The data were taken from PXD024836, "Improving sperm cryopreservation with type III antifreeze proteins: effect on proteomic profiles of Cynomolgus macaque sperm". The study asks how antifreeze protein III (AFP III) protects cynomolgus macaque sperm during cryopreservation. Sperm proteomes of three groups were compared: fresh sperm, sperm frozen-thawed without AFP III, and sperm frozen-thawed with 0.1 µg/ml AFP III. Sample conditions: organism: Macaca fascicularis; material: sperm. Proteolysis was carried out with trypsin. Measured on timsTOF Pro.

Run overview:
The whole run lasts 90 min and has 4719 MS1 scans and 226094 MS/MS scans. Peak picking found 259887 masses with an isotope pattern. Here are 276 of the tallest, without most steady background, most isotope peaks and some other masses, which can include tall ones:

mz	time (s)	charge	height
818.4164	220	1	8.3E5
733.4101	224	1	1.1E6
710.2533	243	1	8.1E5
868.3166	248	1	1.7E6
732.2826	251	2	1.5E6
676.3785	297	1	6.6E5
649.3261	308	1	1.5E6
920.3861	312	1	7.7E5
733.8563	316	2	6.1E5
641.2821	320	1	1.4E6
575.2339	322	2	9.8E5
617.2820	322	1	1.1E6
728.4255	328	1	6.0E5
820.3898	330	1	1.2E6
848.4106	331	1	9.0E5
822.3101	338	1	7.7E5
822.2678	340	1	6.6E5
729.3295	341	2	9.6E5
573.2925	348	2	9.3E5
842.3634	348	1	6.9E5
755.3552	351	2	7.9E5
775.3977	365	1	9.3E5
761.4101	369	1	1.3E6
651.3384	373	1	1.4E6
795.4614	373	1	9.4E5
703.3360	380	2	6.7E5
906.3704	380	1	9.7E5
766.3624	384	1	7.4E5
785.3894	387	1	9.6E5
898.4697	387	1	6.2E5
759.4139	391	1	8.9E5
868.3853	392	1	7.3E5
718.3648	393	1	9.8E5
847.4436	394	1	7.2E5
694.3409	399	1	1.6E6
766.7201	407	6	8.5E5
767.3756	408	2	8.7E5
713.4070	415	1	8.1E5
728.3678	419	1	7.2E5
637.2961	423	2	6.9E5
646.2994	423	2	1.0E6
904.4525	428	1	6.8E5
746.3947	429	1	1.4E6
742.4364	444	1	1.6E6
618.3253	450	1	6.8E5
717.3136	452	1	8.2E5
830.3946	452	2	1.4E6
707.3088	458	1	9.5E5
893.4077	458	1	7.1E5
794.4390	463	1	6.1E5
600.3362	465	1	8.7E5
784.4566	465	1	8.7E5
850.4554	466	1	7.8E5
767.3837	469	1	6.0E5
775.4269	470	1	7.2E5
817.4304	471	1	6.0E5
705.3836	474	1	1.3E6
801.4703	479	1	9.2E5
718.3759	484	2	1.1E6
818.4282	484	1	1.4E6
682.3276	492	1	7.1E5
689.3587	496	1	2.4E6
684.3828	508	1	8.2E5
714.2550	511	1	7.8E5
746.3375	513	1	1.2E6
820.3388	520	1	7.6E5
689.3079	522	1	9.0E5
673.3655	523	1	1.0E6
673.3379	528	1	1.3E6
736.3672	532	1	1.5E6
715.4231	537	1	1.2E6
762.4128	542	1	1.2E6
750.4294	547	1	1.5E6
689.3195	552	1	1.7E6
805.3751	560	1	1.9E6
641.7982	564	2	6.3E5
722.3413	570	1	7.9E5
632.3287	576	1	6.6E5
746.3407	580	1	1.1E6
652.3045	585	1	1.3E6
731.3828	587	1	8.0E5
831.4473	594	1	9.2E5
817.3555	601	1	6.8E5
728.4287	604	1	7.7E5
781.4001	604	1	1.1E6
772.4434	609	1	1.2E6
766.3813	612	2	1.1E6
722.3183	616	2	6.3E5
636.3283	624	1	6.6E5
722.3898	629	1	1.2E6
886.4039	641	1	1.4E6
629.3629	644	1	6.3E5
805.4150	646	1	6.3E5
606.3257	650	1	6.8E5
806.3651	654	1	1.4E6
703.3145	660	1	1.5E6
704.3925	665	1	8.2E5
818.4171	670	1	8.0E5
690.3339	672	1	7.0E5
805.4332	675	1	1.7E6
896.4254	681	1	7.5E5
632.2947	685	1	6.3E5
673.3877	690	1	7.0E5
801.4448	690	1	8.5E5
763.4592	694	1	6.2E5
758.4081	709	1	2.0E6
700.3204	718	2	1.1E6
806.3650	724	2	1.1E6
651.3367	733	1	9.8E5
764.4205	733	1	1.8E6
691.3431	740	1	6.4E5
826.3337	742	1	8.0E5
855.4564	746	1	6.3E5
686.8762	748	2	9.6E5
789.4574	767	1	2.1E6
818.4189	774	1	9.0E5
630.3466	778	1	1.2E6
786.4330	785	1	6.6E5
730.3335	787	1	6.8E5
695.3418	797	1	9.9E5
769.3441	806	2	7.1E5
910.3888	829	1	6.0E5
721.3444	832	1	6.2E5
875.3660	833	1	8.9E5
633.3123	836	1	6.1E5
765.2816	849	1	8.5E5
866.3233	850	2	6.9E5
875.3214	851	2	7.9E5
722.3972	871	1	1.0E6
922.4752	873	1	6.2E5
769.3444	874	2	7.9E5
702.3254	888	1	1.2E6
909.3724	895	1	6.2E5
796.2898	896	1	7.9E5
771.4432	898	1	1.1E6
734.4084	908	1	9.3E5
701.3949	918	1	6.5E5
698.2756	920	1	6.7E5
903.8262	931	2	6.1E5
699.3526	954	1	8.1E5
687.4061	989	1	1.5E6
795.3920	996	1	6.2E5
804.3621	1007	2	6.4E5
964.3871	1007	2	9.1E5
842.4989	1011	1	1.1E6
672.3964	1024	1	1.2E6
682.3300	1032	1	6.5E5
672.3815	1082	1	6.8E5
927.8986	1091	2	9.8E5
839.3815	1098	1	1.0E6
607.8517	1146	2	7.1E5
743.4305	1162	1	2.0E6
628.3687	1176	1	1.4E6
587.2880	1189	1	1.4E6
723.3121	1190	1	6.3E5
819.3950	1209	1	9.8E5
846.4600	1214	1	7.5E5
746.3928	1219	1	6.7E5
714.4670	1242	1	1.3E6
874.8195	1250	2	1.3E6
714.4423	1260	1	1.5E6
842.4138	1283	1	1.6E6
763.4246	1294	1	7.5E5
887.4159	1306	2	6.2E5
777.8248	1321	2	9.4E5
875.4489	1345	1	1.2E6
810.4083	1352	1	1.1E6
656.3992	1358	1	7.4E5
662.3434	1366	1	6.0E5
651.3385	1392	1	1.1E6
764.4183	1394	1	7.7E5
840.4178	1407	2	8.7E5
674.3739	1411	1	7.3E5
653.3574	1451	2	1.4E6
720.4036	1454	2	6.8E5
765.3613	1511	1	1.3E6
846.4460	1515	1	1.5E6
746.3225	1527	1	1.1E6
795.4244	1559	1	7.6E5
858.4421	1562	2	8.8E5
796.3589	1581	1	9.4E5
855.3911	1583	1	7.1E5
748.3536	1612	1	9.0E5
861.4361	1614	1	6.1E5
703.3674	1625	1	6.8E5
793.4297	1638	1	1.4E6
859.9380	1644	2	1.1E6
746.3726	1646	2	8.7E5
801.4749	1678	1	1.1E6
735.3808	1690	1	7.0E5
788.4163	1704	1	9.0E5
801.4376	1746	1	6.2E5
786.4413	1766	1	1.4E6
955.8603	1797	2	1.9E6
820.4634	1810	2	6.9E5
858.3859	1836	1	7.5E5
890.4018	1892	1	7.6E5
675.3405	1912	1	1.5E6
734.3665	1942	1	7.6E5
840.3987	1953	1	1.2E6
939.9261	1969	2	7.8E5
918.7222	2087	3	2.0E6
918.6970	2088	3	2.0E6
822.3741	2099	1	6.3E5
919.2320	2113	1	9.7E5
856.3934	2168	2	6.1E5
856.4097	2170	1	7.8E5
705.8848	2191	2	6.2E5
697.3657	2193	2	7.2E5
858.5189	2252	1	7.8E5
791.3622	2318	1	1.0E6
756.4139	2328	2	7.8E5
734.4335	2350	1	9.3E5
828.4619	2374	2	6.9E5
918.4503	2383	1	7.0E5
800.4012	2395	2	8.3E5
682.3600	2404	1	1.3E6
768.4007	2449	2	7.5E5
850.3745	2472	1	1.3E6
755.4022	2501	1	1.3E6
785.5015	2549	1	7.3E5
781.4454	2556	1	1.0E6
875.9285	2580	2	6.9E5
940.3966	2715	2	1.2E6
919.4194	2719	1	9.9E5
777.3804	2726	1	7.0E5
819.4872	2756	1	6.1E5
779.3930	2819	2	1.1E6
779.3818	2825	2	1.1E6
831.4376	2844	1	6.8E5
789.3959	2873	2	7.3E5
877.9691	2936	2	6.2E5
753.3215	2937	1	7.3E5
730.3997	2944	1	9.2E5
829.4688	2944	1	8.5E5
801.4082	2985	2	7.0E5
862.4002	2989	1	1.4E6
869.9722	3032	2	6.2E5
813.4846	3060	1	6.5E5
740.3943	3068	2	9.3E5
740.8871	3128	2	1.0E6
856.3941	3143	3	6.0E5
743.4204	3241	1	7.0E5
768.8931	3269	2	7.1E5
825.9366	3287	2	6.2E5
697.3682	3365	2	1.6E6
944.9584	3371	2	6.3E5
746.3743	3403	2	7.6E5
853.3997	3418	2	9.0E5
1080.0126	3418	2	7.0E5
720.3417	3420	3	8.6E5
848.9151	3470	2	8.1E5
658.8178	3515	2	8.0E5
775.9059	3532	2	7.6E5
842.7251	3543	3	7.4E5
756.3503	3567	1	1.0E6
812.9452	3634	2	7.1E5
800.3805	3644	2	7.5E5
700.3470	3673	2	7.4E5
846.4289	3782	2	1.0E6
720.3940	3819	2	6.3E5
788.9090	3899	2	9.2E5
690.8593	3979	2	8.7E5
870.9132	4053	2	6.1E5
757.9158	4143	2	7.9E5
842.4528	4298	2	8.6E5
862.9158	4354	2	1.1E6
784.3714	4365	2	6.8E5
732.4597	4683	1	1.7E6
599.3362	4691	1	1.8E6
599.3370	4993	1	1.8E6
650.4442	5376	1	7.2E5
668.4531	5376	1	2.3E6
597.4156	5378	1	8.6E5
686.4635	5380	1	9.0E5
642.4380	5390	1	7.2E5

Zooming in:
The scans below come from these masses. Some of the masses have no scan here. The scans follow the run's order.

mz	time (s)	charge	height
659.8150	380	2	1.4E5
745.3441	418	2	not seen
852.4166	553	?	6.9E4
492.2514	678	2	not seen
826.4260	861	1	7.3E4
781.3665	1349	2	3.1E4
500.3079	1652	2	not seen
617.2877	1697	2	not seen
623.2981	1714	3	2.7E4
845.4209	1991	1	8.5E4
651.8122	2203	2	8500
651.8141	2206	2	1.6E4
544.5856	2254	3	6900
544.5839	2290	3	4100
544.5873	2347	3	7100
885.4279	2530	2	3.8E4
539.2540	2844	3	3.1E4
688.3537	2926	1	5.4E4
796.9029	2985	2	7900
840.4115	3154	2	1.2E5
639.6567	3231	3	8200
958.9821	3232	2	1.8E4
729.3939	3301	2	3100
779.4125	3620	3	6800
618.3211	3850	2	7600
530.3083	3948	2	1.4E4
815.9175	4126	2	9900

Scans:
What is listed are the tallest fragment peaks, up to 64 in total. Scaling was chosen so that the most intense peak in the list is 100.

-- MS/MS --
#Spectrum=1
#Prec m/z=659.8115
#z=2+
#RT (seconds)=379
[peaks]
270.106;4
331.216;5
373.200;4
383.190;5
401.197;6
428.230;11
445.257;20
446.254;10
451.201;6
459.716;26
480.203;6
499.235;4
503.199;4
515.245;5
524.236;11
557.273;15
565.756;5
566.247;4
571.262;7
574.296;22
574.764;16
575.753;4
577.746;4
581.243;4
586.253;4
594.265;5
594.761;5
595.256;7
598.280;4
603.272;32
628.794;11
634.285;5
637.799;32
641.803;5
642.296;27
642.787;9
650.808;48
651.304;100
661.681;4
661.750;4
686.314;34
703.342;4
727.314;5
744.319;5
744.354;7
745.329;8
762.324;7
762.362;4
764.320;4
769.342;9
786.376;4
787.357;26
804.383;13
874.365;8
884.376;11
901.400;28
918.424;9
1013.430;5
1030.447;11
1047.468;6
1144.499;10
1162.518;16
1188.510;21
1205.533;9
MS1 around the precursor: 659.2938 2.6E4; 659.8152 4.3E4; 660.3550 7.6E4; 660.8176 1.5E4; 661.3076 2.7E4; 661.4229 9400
Assignment: IGTENTEENRR
ID confidence: 99%
Assigned peaks: 651.304 precursor-NH3++; 650.808 precursor-H2O++; 686.314 y5-NH3; 603.272 y10++; 901.400 y7-NH3; 459.716 y7++; 787.357 y6-NH3; 574.296 y4; 1188.510 y10-NH3; 445.257 y3; 574.764 y9++; 557.273 y4-NH3; 804.383 y6; 524.236 y8++; 428.230 y3-NH3; 1030.447 y8-NH3; 1144.499 b10; 1205.533 y10; 918.424 y7; 874.365 b8; 745.329 b7; 1047.468 y8; 451.201 y7-NH3++; 401.197 b4; 594.761 y10-NH3++; 515.245 b5; 383.190 b4-H2O; 565.756 y9-H2O++; 594.265 y10-H2O++; 727.314 b7-H2O; 331.216 y2; 786.376 y6-H2O; 598.280 b6-H2O; 566.247 y9-NH3++; 373.200 a4; 703.342 y5

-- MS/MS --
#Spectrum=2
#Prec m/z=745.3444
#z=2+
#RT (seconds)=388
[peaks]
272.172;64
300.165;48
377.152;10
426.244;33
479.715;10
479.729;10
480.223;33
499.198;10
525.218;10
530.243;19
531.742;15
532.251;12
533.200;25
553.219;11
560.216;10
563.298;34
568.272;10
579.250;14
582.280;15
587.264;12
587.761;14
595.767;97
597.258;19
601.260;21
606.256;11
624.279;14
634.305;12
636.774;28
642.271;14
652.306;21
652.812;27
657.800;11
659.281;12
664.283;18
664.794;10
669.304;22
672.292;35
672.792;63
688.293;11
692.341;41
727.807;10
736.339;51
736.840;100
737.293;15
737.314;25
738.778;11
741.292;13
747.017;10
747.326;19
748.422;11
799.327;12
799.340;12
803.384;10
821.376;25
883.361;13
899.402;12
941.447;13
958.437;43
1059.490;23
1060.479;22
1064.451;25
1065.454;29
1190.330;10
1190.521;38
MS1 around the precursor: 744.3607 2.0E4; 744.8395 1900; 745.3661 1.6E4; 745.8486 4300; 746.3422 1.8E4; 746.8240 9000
Assignment: WIMTHEEHHAAK
ID confidence: 99%
Assigned peaks: 736.840 precursor-NH3++; 595.767 y10++; 272.172 a2; 736.339 precursor-H2O++; 300.165 b2; 958.437 y8; 692.341 y6; 1190.521 y10; 672.292 b11++; 563.298 y5; 426.244 y4; 1065.454 b8 iso1; 636.774 b10++; 652.812 y11++ iso1; 533.200 HEEH internal; 821.376 y7; 1064.451 b8; 1059.490 y9; 669.304 b5; 601.260 b9++; 652.306 y11++; 530.243 y9++; 532.251 b4; 479.729 y8++; 803.384 y7-H2O

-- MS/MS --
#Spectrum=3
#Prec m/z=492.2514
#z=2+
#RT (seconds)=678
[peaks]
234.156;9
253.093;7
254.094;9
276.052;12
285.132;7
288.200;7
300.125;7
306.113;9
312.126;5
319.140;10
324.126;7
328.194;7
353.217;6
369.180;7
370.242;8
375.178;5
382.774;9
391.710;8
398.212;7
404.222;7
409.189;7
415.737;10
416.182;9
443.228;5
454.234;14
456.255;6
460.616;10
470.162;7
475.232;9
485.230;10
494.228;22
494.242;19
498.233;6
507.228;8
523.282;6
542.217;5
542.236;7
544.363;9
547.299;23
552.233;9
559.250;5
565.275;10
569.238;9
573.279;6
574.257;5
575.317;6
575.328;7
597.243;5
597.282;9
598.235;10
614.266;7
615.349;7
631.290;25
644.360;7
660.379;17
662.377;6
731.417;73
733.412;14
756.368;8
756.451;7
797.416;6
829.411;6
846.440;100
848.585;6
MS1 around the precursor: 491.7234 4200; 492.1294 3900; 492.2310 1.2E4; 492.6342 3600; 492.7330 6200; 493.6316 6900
Assignment: HDALC[Carbamidomethyl]VIR
ID confidence: 99%
Assigned peaks: 846.440 y7; 731.417 y6; 547.299 y4; 660.379 y5; 306.113 b3-H2O; 370.242 y3-NH3; 324.126 b3; 253.093 b2; 288.200 y2; 829.411 y7-NH3; 597.243 b5

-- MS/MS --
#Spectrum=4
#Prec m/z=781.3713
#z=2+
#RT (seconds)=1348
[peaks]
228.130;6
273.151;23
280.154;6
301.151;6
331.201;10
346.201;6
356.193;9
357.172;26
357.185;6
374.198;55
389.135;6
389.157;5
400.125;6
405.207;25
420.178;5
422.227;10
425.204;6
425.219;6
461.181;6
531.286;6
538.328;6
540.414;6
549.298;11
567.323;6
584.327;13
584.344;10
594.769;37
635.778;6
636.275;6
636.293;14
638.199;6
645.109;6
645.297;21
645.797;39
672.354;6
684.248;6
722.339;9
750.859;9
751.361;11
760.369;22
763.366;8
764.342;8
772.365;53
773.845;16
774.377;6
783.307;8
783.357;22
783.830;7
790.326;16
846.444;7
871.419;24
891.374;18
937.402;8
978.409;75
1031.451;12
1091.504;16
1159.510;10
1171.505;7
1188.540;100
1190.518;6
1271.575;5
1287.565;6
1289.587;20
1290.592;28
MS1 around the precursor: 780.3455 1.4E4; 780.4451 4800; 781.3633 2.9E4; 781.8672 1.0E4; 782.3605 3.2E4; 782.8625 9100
Assignment: [Carbamyl]-TKTPISTYSDSYR
ID confidence: 50%
Lower-ranked matches: TK[Carbamyl]TPISTYSDSYR (40%)
Assigned peaks (best match): 1188.540 y10; 978.409 y8; 374.198 b3; 772.365 precursor-H2O++; 594.769 y10++; 1290.592 y11 iso1; 357.172 b3-NH3; 273.151 b2; 645.297 y11++; 1289.587 y11; 891.374 y7; 790.326 y6; 1091.504 y9; 636.293 y11-H2O++; 584.344 b5; 356.193 b3-H2O; 1171.505 y10-NH3; 425.219 y3; 346.201 a3; 1271.575 y11-H2O

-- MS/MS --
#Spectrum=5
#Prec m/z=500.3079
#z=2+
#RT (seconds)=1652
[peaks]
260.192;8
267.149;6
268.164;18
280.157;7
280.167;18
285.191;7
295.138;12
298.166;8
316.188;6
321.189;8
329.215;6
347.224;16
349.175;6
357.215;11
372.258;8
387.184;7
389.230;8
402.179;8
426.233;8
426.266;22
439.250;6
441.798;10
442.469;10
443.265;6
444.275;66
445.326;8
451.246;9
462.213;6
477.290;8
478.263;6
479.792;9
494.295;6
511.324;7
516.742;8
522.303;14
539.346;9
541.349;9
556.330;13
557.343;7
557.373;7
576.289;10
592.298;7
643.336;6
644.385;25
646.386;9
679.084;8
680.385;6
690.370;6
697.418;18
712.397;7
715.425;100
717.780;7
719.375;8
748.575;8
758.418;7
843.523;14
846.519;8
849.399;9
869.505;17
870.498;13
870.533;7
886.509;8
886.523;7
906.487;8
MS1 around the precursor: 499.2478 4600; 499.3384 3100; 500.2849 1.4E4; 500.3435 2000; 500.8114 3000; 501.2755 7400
Assignment: IK[Carbamyl]ASIPSIK
ID confidence: 60%
Lower-ranked matches: [Carbamyl]-IKASIPSIK (15%); [Carbamyl]-IKASLPSIK (15%)
Assigned peaks (best match): 715.425 y7; 444.275 y4; 644.385 y6; 426.266 y4-H2O; 268.164 b2-NH3; 697.418 y7-H2O; 869.505 y8-NH3; 347.224 y3; 539.346 y5-H2O; 426.233 b4-NH3; 260.192 y2; 285.191 b2; 886.523 y8; 329.215 y3-H2O

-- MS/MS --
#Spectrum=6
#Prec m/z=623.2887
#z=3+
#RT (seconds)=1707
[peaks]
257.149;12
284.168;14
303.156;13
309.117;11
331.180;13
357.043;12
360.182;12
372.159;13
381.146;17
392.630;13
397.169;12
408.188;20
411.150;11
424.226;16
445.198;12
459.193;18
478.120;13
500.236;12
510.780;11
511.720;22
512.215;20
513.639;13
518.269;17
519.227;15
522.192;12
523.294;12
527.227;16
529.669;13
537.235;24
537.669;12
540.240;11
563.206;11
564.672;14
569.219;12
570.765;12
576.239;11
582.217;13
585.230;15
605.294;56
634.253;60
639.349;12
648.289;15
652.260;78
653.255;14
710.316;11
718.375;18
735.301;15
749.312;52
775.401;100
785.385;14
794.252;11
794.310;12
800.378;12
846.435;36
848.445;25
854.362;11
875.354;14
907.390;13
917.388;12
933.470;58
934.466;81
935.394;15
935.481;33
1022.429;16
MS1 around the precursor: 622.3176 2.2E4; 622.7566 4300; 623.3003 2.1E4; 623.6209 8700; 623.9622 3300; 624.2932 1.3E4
Assignment: EAAHQDPWSAGLSSFHK
ID confidence: 99%
Assigned peaks: 775.401 y7; 652.260 b6; 634.253 b6-H2O; 933.470 y9; 605.294 y5; 749.312 b7; 846.435 y8; 537.235 b5; 511.720 b9++; 718.375 y6; 459.193 b8-H2O++; 381.146 HQD internal; 518.269 y4; 1022.429 b9; 519.227 b5-H2O; 935.394 b8; 284.168 y2; 372.159 SFH internal; 303.156 y5++; 907.390 a8; 917.388 b8-H2O; 710.316 b14-H2O++

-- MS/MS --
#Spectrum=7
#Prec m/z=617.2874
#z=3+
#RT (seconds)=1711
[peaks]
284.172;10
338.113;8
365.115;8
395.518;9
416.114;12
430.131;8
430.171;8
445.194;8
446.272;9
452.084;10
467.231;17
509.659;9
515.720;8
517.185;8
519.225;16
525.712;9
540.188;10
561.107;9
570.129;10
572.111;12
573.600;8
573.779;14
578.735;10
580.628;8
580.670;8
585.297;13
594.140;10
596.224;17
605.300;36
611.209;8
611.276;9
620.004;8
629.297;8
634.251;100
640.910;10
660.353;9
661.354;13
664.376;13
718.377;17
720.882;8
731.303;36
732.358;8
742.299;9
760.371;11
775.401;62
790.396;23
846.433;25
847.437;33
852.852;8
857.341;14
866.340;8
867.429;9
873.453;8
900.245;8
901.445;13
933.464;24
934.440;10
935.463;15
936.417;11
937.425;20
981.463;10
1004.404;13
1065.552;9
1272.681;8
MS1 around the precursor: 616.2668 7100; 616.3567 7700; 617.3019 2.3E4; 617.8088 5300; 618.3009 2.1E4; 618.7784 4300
Against scan 6, this peptide measures about 18.00 Da lighter. The peaks in common include that scan's y2, y5, y6, y7, y8 and y9. Shifted by that mass: scan 6's b5 to 519.225, b6 to 634.251, b7 to 731.303, b9 to 1004.404.
Assignment: [Glu->pyro-Glu]-EAAHQDPWSAGLSSFHK
ID confidence: 70%
Assigned peaks: 634.251 b6; 775.401 y7; 605.300 y5; 731.303 b7; 846.433 y8; 933.464 y9; 467.231 y9++; 718.377 y6; 519.225 b5; 1004.404 b9; 284.172 y2; 611.276 precursor-H2O+++

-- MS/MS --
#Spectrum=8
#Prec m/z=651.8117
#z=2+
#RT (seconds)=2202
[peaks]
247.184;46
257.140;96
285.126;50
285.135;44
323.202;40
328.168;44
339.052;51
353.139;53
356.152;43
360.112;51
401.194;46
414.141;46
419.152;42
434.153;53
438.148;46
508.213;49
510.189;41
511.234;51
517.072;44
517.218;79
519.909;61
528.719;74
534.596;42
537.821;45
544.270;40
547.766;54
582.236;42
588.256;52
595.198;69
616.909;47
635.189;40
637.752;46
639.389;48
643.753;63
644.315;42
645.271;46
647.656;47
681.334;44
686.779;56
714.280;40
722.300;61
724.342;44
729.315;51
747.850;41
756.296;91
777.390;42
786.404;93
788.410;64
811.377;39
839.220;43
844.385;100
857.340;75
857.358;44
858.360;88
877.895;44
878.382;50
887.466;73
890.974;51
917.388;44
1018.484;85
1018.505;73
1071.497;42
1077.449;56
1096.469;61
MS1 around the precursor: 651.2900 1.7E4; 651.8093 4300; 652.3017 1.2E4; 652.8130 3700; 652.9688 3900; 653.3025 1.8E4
Assignment: HFMTPNEWLK
ID confidence: 90%
Assigned peaks: 257.140 a2; 786.404 y6; 517.218 b4; 887.466 y7; 1018.505 y8; 285.135 b2; 857.358 b7; 356.152 b6-NH3++

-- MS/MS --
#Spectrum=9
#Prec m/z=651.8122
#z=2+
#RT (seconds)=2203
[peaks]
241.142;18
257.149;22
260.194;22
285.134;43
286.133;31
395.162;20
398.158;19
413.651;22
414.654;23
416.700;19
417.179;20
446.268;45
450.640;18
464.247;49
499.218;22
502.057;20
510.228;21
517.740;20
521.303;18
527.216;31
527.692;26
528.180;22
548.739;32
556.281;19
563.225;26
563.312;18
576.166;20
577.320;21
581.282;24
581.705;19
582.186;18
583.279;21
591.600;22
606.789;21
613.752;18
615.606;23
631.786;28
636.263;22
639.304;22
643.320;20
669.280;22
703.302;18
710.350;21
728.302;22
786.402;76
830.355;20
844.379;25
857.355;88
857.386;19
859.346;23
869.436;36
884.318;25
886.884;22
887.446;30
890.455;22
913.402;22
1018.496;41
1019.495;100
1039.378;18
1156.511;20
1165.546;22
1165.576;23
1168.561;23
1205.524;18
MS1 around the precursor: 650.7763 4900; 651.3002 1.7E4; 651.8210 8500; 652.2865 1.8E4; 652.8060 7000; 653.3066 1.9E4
Same precursor as scan 8 and at about the same time. The peaks in common include that scan's b2, b7, y6, y7 and y8.
Assignment: HFMTPNEWLK
ID confidence: 99%
Assigned peaks: 857.355 b7; 786.402 y6; 446.268 y3; 285.134 b2; 1018.496 y8; 869.436 y7-H2O; 527.216 PNEW internal; 887.446 y7; 1165.576 y9; 728.302 b6; 260.194 y2; 499.218 b4-H2O; 583.279 y9++; 1156.511 b9; 398.158 b3-H2O

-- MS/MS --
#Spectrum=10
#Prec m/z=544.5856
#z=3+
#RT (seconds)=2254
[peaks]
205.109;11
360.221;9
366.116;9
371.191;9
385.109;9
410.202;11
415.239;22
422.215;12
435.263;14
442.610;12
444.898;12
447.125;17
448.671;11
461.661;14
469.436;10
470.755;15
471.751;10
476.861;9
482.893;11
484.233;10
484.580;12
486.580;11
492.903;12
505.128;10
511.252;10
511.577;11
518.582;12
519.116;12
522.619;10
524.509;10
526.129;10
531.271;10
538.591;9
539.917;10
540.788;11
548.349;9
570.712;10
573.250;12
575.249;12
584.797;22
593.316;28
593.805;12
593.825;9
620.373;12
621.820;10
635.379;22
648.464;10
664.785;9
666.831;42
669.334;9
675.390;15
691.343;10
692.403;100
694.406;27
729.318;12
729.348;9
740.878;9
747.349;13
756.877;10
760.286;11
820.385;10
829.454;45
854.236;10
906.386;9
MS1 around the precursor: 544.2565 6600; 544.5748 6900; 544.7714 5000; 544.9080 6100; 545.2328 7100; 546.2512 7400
Assignment: GE[Dehydrated]MM[Oxidation]DLQHGSLFLR
ID confidence: 85%
Assigned peaks: 692.403 y6; 829.454 y7; 666.831 y11++; 593.316 y10++; 635.379 y5; 415.239 y7++; 584.797 y10-NH3++; 447.125 b4; 470.755 y8-NH3++; 435.263 y3; 729.318 b13++; 538.591 precursor-H2O+++; 548.349 y4

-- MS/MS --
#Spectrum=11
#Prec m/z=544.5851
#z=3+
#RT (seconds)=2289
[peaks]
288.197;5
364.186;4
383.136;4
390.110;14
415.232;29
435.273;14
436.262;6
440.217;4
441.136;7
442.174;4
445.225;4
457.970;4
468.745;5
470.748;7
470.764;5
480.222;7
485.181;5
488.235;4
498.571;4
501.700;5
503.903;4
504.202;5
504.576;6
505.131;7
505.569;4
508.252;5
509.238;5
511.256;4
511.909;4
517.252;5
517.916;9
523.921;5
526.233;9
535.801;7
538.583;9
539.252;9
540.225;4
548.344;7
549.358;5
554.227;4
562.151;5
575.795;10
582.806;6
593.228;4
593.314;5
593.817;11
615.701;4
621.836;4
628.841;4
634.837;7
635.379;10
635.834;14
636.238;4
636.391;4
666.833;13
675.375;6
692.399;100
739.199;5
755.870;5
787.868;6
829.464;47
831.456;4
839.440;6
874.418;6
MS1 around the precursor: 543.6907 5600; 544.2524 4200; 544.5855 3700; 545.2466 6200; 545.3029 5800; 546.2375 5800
Same precursor as scan 10. Shared peaks include scan 10's y4, y5, y6, y7, y7++, y10++ and y11++.
Assignment: GE[Dehydrated]MM[Oxidation]DLQHGSLFLR
ID confidence: 85%
Assigned peaks: 692.399 y6; 829.464 y7; 415.232 y7++; 390.110 E[Dehydrated]MM[Oxidation] internal; 666.833 y11++; 635.379 y5; 538.583 precursor-H2O+++; 548.344 y4; 535.801 y9++; 470.748 y8-NH3++; 634.837 y11-CH4SO++; 675.375 y6-NH3; 787.868 y13++; 593.314 y10++; 504.202 M[Oxidation]DLQ internal; 562.151 b5; 288.197 y2; 755.870 y13-CH4SO++; 383.136 b4-CH4SO

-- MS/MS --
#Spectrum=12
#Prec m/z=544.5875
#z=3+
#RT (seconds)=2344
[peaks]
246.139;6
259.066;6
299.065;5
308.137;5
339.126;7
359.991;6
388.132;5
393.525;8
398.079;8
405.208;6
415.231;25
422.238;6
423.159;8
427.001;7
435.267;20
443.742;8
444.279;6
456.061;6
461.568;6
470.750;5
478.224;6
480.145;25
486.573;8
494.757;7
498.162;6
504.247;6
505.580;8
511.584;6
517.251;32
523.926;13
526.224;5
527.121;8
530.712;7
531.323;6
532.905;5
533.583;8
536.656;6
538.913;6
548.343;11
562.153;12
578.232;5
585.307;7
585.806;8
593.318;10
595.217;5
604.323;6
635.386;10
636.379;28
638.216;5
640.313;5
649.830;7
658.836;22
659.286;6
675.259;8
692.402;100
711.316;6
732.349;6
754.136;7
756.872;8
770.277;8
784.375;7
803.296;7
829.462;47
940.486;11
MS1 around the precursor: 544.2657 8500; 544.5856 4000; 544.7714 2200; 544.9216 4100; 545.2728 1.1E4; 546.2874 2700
The same precursor as scan 10. A modification may sit on another residue here, which would move the fragments between the two sites. Recurring here: that scan's y3, y4, y5, y6, y7, y7++ and y10++.
Assignment: GE[Dehydrated]M[Oxidation]MDLQHGSLFLR
ID confidence: 85%
Assigned peaks: 692.402 y6; 829.462 y7; 415.231 y7++; 658.836 y11++; 435.267 y3; 562.153 b5; 940.486 y8-NH3; 548.343 y4; 593.318 y10++; 635.386 y5; 649.830 y11-H2O++; 803.296 b7; 538.913 precursor-NH3+++; 732.349 y12++; 531.323 y4-NH3; 405.208 GSLF internal; 498.162 b5-CH4SO; 470.750 y8-NH3++

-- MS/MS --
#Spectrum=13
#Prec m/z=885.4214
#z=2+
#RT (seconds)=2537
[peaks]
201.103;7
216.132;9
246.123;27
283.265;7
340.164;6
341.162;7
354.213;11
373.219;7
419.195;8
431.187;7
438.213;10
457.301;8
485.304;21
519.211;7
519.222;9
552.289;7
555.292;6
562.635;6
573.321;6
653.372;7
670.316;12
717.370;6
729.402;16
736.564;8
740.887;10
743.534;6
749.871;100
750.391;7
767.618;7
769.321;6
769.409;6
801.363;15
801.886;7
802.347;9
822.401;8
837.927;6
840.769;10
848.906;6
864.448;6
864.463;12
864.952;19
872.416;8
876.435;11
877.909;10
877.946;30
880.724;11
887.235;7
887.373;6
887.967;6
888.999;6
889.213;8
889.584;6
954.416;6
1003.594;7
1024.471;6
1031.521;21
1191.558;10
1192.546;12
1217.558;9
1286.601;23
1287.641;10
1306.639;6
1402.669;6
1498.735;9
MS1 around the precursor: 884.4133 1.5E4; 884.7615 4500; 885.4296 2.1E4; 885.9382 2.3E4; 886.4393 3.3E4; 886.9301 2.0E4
Assignment: C[Pyro-carbamidomethyl]KPPLC[Carbamidomethyl]TNSPIC[Carbamidomethyl]IAR
ID confidence: 40%
Assigned peaks: 749.871 y13++; 1031.521 y9; 729.402 y6; 1191.558 y10; 1498.735 y13; 341.162 a3; 954.416 b8; 555.292 PIC[Carbamidomethyl]IA internal

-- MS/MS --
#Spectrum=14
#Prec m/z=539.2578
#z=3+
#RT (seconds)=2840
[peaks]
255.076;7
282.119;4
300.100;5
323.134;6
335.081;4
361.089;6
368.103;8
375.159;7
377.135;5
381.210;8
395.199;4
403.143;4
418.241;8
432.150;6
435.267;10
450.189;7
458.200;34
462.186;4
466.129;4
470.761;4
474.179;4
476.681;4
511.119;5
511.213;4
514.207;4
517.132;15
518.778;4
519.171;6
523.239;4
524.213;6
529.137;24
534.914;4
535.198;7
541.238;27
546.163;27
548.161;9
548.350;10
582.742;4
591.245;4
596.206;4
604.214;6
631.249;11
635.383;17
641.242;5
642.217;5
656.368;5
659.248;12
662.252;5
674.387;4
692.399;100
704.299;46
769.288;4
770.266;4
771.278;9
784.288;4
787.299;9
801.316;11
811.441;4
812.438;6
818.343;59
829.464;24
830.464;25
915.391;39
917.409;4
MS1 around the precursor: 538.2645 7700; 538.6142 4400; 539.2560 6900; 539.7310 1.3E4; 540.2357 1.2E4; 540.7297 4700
Compared with scan 11, this peptide measures about 15.98 Da lighter. The peaks in common include that scan's y4, y5, y6 and y7. Moved by the same mass: that scan's b5 to 546.163.
Assignment: GE[Dehydrated]MMDLQHGSLFLR
ID confidence: 60%
Lower-ranked matches: GEMMD[Dehydrated]LQHGSLFLR (25%)
Assigned peaks (best match): 692.399 y6; 546.163 b5; 830.464 y7 iso1; 829.464 y7; 635.383 y5; 659.248 b6; 631.249 a6; 548.350 y4; 435.267 y3; 787.299 b7; 418.241 y3-NH3; 812.438 y7-NH3; 641.242 b6-H2O; 300.100 b3; 582.742 b11-NH3++; 591.245 b11++; 395.199 HGSL internal; 674.387 y6-H2O; 769.288 b7-H2O; 770.266 b7-NH3; 282.119 HGS internal; 811.441 y7-H2O

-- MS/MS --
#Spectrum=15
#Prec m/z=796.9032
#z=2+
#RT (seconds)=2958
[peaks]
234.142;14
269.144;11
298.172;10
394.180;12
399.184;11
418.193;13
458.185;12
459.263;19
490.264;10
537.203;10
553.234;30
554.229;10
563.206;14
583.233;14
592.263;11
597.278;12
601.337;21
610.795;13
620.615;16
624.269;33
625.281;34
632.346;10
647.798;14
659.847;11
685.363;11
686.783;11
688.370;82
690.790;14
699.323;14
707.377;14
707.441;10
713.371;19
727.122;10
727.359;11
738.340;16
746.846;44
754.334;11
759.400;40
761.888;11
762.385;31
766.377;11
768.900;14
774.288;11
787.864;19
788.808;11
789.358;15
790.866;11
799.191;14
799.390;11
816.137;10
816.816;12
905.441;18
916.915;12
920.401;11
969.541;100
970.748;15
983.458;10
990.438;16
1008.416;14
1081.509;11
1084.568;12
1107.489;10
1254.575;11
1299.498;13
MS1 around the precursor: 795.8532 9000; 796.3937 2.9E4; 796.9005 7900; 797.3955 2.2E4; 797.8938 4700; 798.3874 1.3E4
Assignment: APGPWDPLASAAGVQR
ID confidence: 90%
Assigned peaks: 969.541 y10; 688.370 y7; 759.400 y8; 624.269 b6; 553.234 PGPWD internal; 601.337 y6; 459.263 y4; 905.441 b9; 1084.568 y11

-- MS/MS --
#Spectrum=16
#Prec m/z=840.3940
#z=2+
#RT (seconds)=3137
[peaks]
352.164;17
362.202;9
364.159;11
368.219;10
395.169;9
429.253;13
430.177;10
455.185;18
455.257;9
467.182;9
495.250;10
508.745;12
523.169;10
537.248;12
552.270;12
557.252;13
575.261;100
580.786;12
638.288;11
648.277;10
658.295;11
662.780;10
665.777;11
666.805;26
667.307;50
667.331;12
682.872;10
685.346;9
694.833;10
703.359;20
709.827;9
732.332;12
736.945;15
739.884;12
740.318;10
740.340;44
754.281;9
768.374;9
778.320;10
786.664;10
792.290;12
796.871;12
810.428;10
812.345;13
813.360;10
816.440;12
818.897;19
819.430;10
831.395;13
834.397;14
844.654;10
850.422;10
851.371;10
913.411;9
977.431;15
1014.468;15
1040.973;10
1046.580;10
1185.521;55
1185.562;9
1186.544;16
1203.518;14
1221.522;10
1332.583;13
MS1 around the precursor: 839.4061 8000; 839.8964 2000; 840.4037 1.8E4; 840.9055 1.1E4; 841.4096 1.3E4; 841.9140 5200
Assignment: SLFFGDYFKPESDK
ID confidence: 99%
Assigned peaks: 575.261 y5; 1185.521 y10; 667.307 b6; 740.340 y12++; 666.805 y11++; 703.359 y6; 352.164 FFG internal; 977.431 b8; 1332.583 y11; 831.395 precursor-H2O++; 557.252 y5-H2O; 812.345 b7-H2O; 552.270 b5; 796.871 y13++; 658.295 y11-NH3++; 850.422 y7; 495.250 b4; 709.827 b12++; 1185.562 b10-NH3; 685.346 y6-H2O

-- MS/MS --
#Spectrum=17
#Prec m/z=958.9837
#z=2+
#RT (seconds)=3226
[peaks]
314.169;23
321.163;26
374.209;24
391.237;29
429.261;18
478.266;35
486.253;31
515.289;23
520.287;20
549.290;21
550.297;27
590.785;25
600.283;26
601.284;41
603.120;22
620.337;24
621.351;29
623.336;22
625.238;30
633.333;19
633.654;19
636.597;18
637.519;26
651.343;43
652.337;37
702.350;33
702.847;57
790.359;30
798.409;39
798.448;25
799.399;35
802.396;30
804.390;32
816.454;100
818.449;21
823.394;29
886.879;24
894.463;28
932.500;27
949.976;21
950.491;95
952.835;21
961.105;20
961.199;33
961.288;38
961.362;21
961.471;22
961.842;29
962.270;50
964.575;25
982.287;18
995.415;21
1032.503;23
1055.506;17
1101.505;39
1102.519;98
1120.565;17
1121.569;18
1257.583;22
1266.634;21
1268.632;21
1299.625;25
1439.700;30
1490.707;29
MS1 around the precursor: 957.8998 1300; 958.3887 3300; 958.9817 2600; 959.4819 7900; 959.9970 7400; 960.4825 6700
Assignment: EAILSHFSTDPVAASIMK
ID confidence: 99%
Assigned peaks: 816.454 y8; 1102.519 y11-NH3; 950.491 precursor-NH3++; 702.847 y13++ iso1; 651.343 b6; 1101.505 b10; 798.409 b7; 478.266 y4; 702.350 y13++; 802.396 y15++; 1439.700 b14; 1490.707 y14; 391.237 y3; 894.463 y17++; 590.785 b11-H2O++; 798.448 y8-H2O; 374.209 y3-NH3; 620.337 y6; 314.169 b3; 1266.634 y12; 949.976 precursor-H2O++; 633.333 b6-H2O

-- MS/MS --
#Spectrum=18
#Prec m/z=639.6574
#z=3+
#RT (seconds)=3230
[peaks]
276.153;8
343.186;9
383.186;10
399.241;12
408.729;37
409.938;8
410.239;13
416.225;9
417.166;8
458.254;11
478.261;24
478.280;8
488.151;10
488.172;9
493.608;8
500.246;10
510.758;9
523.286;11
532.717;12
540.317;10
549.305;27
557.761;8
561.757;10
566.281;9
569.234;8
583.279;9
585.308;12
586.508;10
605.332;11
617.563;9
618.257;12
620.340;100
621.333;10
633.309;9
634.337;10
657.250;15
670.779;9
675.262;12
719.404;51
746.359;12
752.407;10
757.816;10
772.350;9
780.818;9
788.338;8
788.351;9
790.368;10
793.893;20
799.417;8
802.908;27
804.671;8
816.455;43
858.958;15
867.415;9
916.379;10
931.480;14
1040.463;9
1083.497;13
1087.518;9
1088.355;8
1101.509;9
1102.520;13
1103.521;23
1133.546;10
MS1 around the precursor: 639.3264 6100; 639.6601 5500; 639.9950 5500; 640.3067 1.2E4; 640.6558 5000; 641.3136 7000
Same neutral mass as scan 17, at another charge and at about the same time. The peaks in common include scan 17's b10, y4, y6 and y8.
Assignment: EAILSHFSTDPVAASIMK
ID confidence: 90%
Assigned peaks: 620.340 y6; 719.404 y7; 816.455 y8; 408.729 y8++; 549.305 y5; 478.261 y4; 793.893 y15-NH3++; 858.958 y16++; 931.480 y9; 1083.497 b10-H2O; 1102.520 y11-NH3; 383.186 DPVA internal; 1101.509 b10; 867.415 b8-H2O; 799.417 y8-NH3

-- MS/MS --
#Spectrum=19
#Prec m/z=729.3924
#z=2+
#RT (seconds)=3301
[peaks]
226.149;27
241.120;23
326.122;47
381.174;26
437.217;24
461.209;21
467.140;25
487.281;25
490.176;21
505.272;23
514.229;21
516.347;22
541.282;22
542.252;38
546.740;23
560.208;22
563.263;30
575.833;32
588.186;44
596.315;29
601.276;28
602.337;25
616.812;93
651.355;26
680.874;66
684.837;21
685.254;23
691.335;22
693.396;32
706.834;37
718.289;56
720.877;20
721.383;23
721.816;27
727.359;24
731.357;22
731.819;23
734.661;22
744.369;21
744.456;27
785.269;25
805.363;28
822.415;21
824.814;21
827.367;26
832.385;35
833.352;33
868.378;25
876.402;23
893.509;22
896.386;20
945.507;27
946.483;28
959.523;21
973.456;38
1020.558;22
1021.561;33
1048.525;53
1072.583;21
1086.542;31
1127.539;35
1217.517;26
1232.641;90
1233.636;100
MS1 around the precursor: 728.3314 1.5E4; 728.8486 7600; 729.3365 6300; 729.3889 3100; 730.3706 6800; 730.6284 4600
Assignment: PKPDYNDLLAAIK
ID confidence: 45%
Assigned peaks: 1233.636 y11 iso1; 1232.641 y11; 680.874 y12++; 721.383 precursor-NH3++ iso1; 1020.558 y9; 720.877 precursor-NH3++

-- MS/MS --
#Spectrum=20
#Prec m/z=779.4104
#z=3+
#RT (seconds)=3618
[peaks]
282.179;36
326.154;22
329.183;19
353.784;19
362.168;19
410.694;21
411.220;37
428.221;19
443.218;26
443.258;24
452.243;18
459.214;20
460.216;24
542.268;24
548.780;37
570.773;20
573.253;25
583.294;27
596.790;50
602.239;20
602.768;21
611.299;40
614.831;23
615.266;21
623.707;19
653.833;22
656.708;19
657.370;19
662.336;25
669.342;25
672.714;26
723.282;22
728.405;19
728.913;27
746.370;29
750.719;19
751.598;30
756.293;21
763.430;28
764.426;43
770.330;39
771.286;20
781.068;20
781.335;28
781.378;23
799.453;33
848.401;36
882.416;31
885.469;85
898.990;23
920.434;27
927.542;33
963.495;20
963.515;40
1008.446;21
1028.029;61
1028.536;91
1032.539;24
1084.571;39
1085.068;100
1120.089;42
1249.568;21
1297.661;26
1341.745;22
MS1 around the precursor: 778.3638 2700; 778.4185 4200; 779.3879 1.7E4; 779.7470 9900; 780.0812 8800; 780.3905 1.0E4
Assignment: PALEEAEAALNTIKPNDIATVR
ID confidence: 90%
Assigned peaks: 1085.068 y20++ iso1; 1028.536 y19++ iso1; 885.469 y8; 1028.029 y19++; 1120.089 y21++; 611.299 b6; 963.515 y18++; 1084.571 y20++; 411.220 b4; 282.179 b3; 882.416 b9; 763.430 y14++; 898.990 y17++; 1341.745 y12; 329.183 y6-NH3++

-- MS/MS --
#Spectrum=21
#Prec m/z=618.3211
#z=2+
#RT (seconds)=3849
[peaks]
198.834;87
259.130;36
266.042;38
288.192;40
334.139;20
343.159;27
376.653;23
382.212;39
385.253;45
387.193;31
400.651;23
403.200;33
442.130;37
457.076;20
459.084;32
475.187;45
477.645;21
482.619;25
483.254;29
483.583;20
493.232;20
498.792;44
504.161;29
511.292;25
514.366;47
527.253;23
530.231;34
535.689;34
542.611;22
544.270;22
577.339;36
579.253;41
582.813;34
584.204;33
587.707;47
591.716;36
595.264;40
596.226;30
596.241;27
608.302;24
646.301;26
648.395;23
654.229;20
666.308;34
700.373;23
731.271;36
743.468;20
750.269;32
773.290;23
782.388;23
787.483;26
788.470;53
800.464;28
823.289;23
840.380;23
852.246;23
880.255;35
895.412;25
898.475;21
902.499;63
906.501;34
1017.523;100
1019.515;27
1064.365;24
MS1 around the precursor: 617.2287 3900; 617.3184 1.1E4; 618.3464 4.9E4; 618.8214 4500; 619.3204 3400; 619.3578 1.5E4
Assignment: AFDDLC[Carbamidomethyl]LLIR
ID confidence: 80%
Assigned peaks: 1017.523 y8; 902.499 y7; 514.366 y4; 582.813 y9++; 787.483 y6; 334.139 b3

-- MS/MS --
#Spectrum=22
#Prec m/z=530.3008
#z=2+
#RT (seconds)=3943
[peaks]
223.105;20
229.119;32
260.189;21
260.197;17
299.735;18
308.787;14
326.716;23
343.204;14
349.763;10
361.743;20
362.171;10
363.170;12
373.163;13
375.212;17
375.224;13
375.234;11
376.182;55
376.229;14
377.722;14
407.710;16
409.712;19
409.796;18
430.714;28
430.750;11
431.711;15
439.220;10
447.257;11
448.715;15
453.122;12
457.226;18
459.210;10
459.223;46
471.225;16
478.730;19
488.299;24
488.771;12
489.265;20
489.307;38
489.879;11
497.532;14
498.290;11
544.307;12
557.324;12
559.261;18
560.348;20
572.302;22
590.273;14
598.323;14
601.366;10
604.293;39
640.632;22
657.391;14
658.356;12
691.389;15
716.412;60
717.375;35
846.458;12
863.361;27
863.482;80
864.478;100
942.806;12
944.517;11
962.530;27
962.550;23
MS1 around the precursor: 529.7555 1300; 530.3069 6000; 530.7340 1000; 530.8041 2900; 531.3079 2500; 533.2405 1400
Assignment: PVFDLLDLK
ID confidence: 99%
Assigned peaks: 863.482 y7; 716.412 y6; 376.182 FDL internal; 459.223 b4; 488.299 y4; 962.550 y8; 572.302 b5; 489.265 FDLL internal; 457.226 DLLD internal; 260.197 y2; 375.224 y3; 846.458 y7-NH3; 544.307 a5; 362.171 VFD internal

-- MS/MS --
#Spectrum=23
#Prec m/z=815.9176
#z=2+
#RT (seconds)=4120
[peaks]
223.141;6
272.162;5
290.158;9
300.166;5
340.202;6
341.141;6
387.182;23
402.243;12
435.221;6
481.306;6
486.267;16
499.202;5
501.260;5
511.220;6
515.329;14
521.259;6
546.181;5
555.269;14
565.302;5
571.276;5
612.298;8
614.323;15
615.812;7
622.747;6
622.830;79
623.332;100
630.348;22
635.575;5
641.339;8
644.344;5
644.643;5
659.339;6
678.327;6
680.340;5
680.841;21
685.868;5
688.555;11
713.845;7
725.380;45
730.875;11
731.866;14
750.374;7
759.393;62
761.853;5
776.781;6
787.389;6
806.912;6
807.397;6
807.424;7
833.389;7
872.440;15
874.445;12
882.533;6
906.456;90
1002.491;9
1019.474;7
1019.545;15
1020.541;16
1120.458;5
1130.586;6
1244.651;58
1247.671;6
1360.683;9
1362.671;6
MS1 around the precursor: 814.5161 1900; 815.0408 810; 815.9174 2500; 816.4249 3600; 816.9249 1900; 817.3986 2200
Assignment: GITDPQLFEDLINR
ID confidence: 99%
Assigned peaks: 623.332 y10++ iso1; 906.456 y7; 622.830 y10++; 759.393 y6; 1244.651 y10; 725.380 b7; 387.182 b4; 630.348 y5; 1020.541 y8 iso1; 486.267 PQLF internal; 872.440 b8; 614.323 y10-NH3++; 1019.545 y8; 515.329 y4; 402.243 y3; 730.875 y12++; 612.298 b6; 807.424 precursor-NH3++; 1130.586 y9-NH3; 806.912 precursor-H2O++; 341.141 DPQ internal; 272.162 b3; 501.260 y8-H2O++; 565.302 y9-H2O++; 680.340 y11++

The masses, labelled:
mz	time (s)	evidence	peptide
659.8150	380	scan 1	IGTENTEENRR
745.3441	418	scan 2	WIMTHEEHHAAK
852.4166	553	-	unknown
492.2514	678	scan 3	HDALC[Carbamidomethyl]VIR
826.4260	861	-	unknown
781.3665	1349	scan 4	[Carbamyl]-TKTPISTYSDSYR (site uncertain)
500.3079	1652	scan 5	IK[Carbamyl]ASIPSIK (site uncertain)
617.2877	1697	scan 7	[Glu->pyro-Glu]-EAAHQDPWSAGLSSFHK (uncertain)
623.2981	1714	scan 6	EAAHQDPWSAGLSSFHK
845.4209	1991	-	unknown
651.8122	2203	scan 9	HFMTPNEWLK
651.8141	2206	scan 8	HFMTPNEWLK
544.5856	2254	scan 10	GE[Dehydrated]MM[Oxidation]DLQHGSLFLR
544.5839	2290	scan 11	GE[Dehydrated]MM[Oxidation]DLQHGSLFLR
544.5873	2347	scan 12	GE[Dehydrated]M[Oxidation]MDLQHGSLFLR
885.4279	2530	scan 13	C[Pyro-carbamidomethyl]KPPLC[Carbamidomethyl]TNSPIC[Carbamidomethyl]IAR (only a guess)
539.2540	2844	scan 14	GE[Dehydrated]MMDLQHGSLFLR (site uncertain)
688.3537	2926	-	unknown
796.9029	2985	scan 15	APGPWDPLASAAGVQR
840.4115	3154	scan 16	SLFFGDYFKPESDK
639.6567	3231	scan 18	EAILSHFSTDPVAASIMK
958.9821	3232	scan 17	EAILSHFSTDPVAASIMK
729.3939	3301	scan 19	PKPDYNDLLAAIK (only a guess)
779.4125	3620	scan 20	PALEEAEAALNTIKPNDIATVR
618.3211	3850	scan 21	AFDDLC[Carbamidomethyl]LLIR (uncertain)
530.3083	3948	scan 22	PVFDLLDLK
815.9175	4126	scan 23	GITDPQLFEDLINR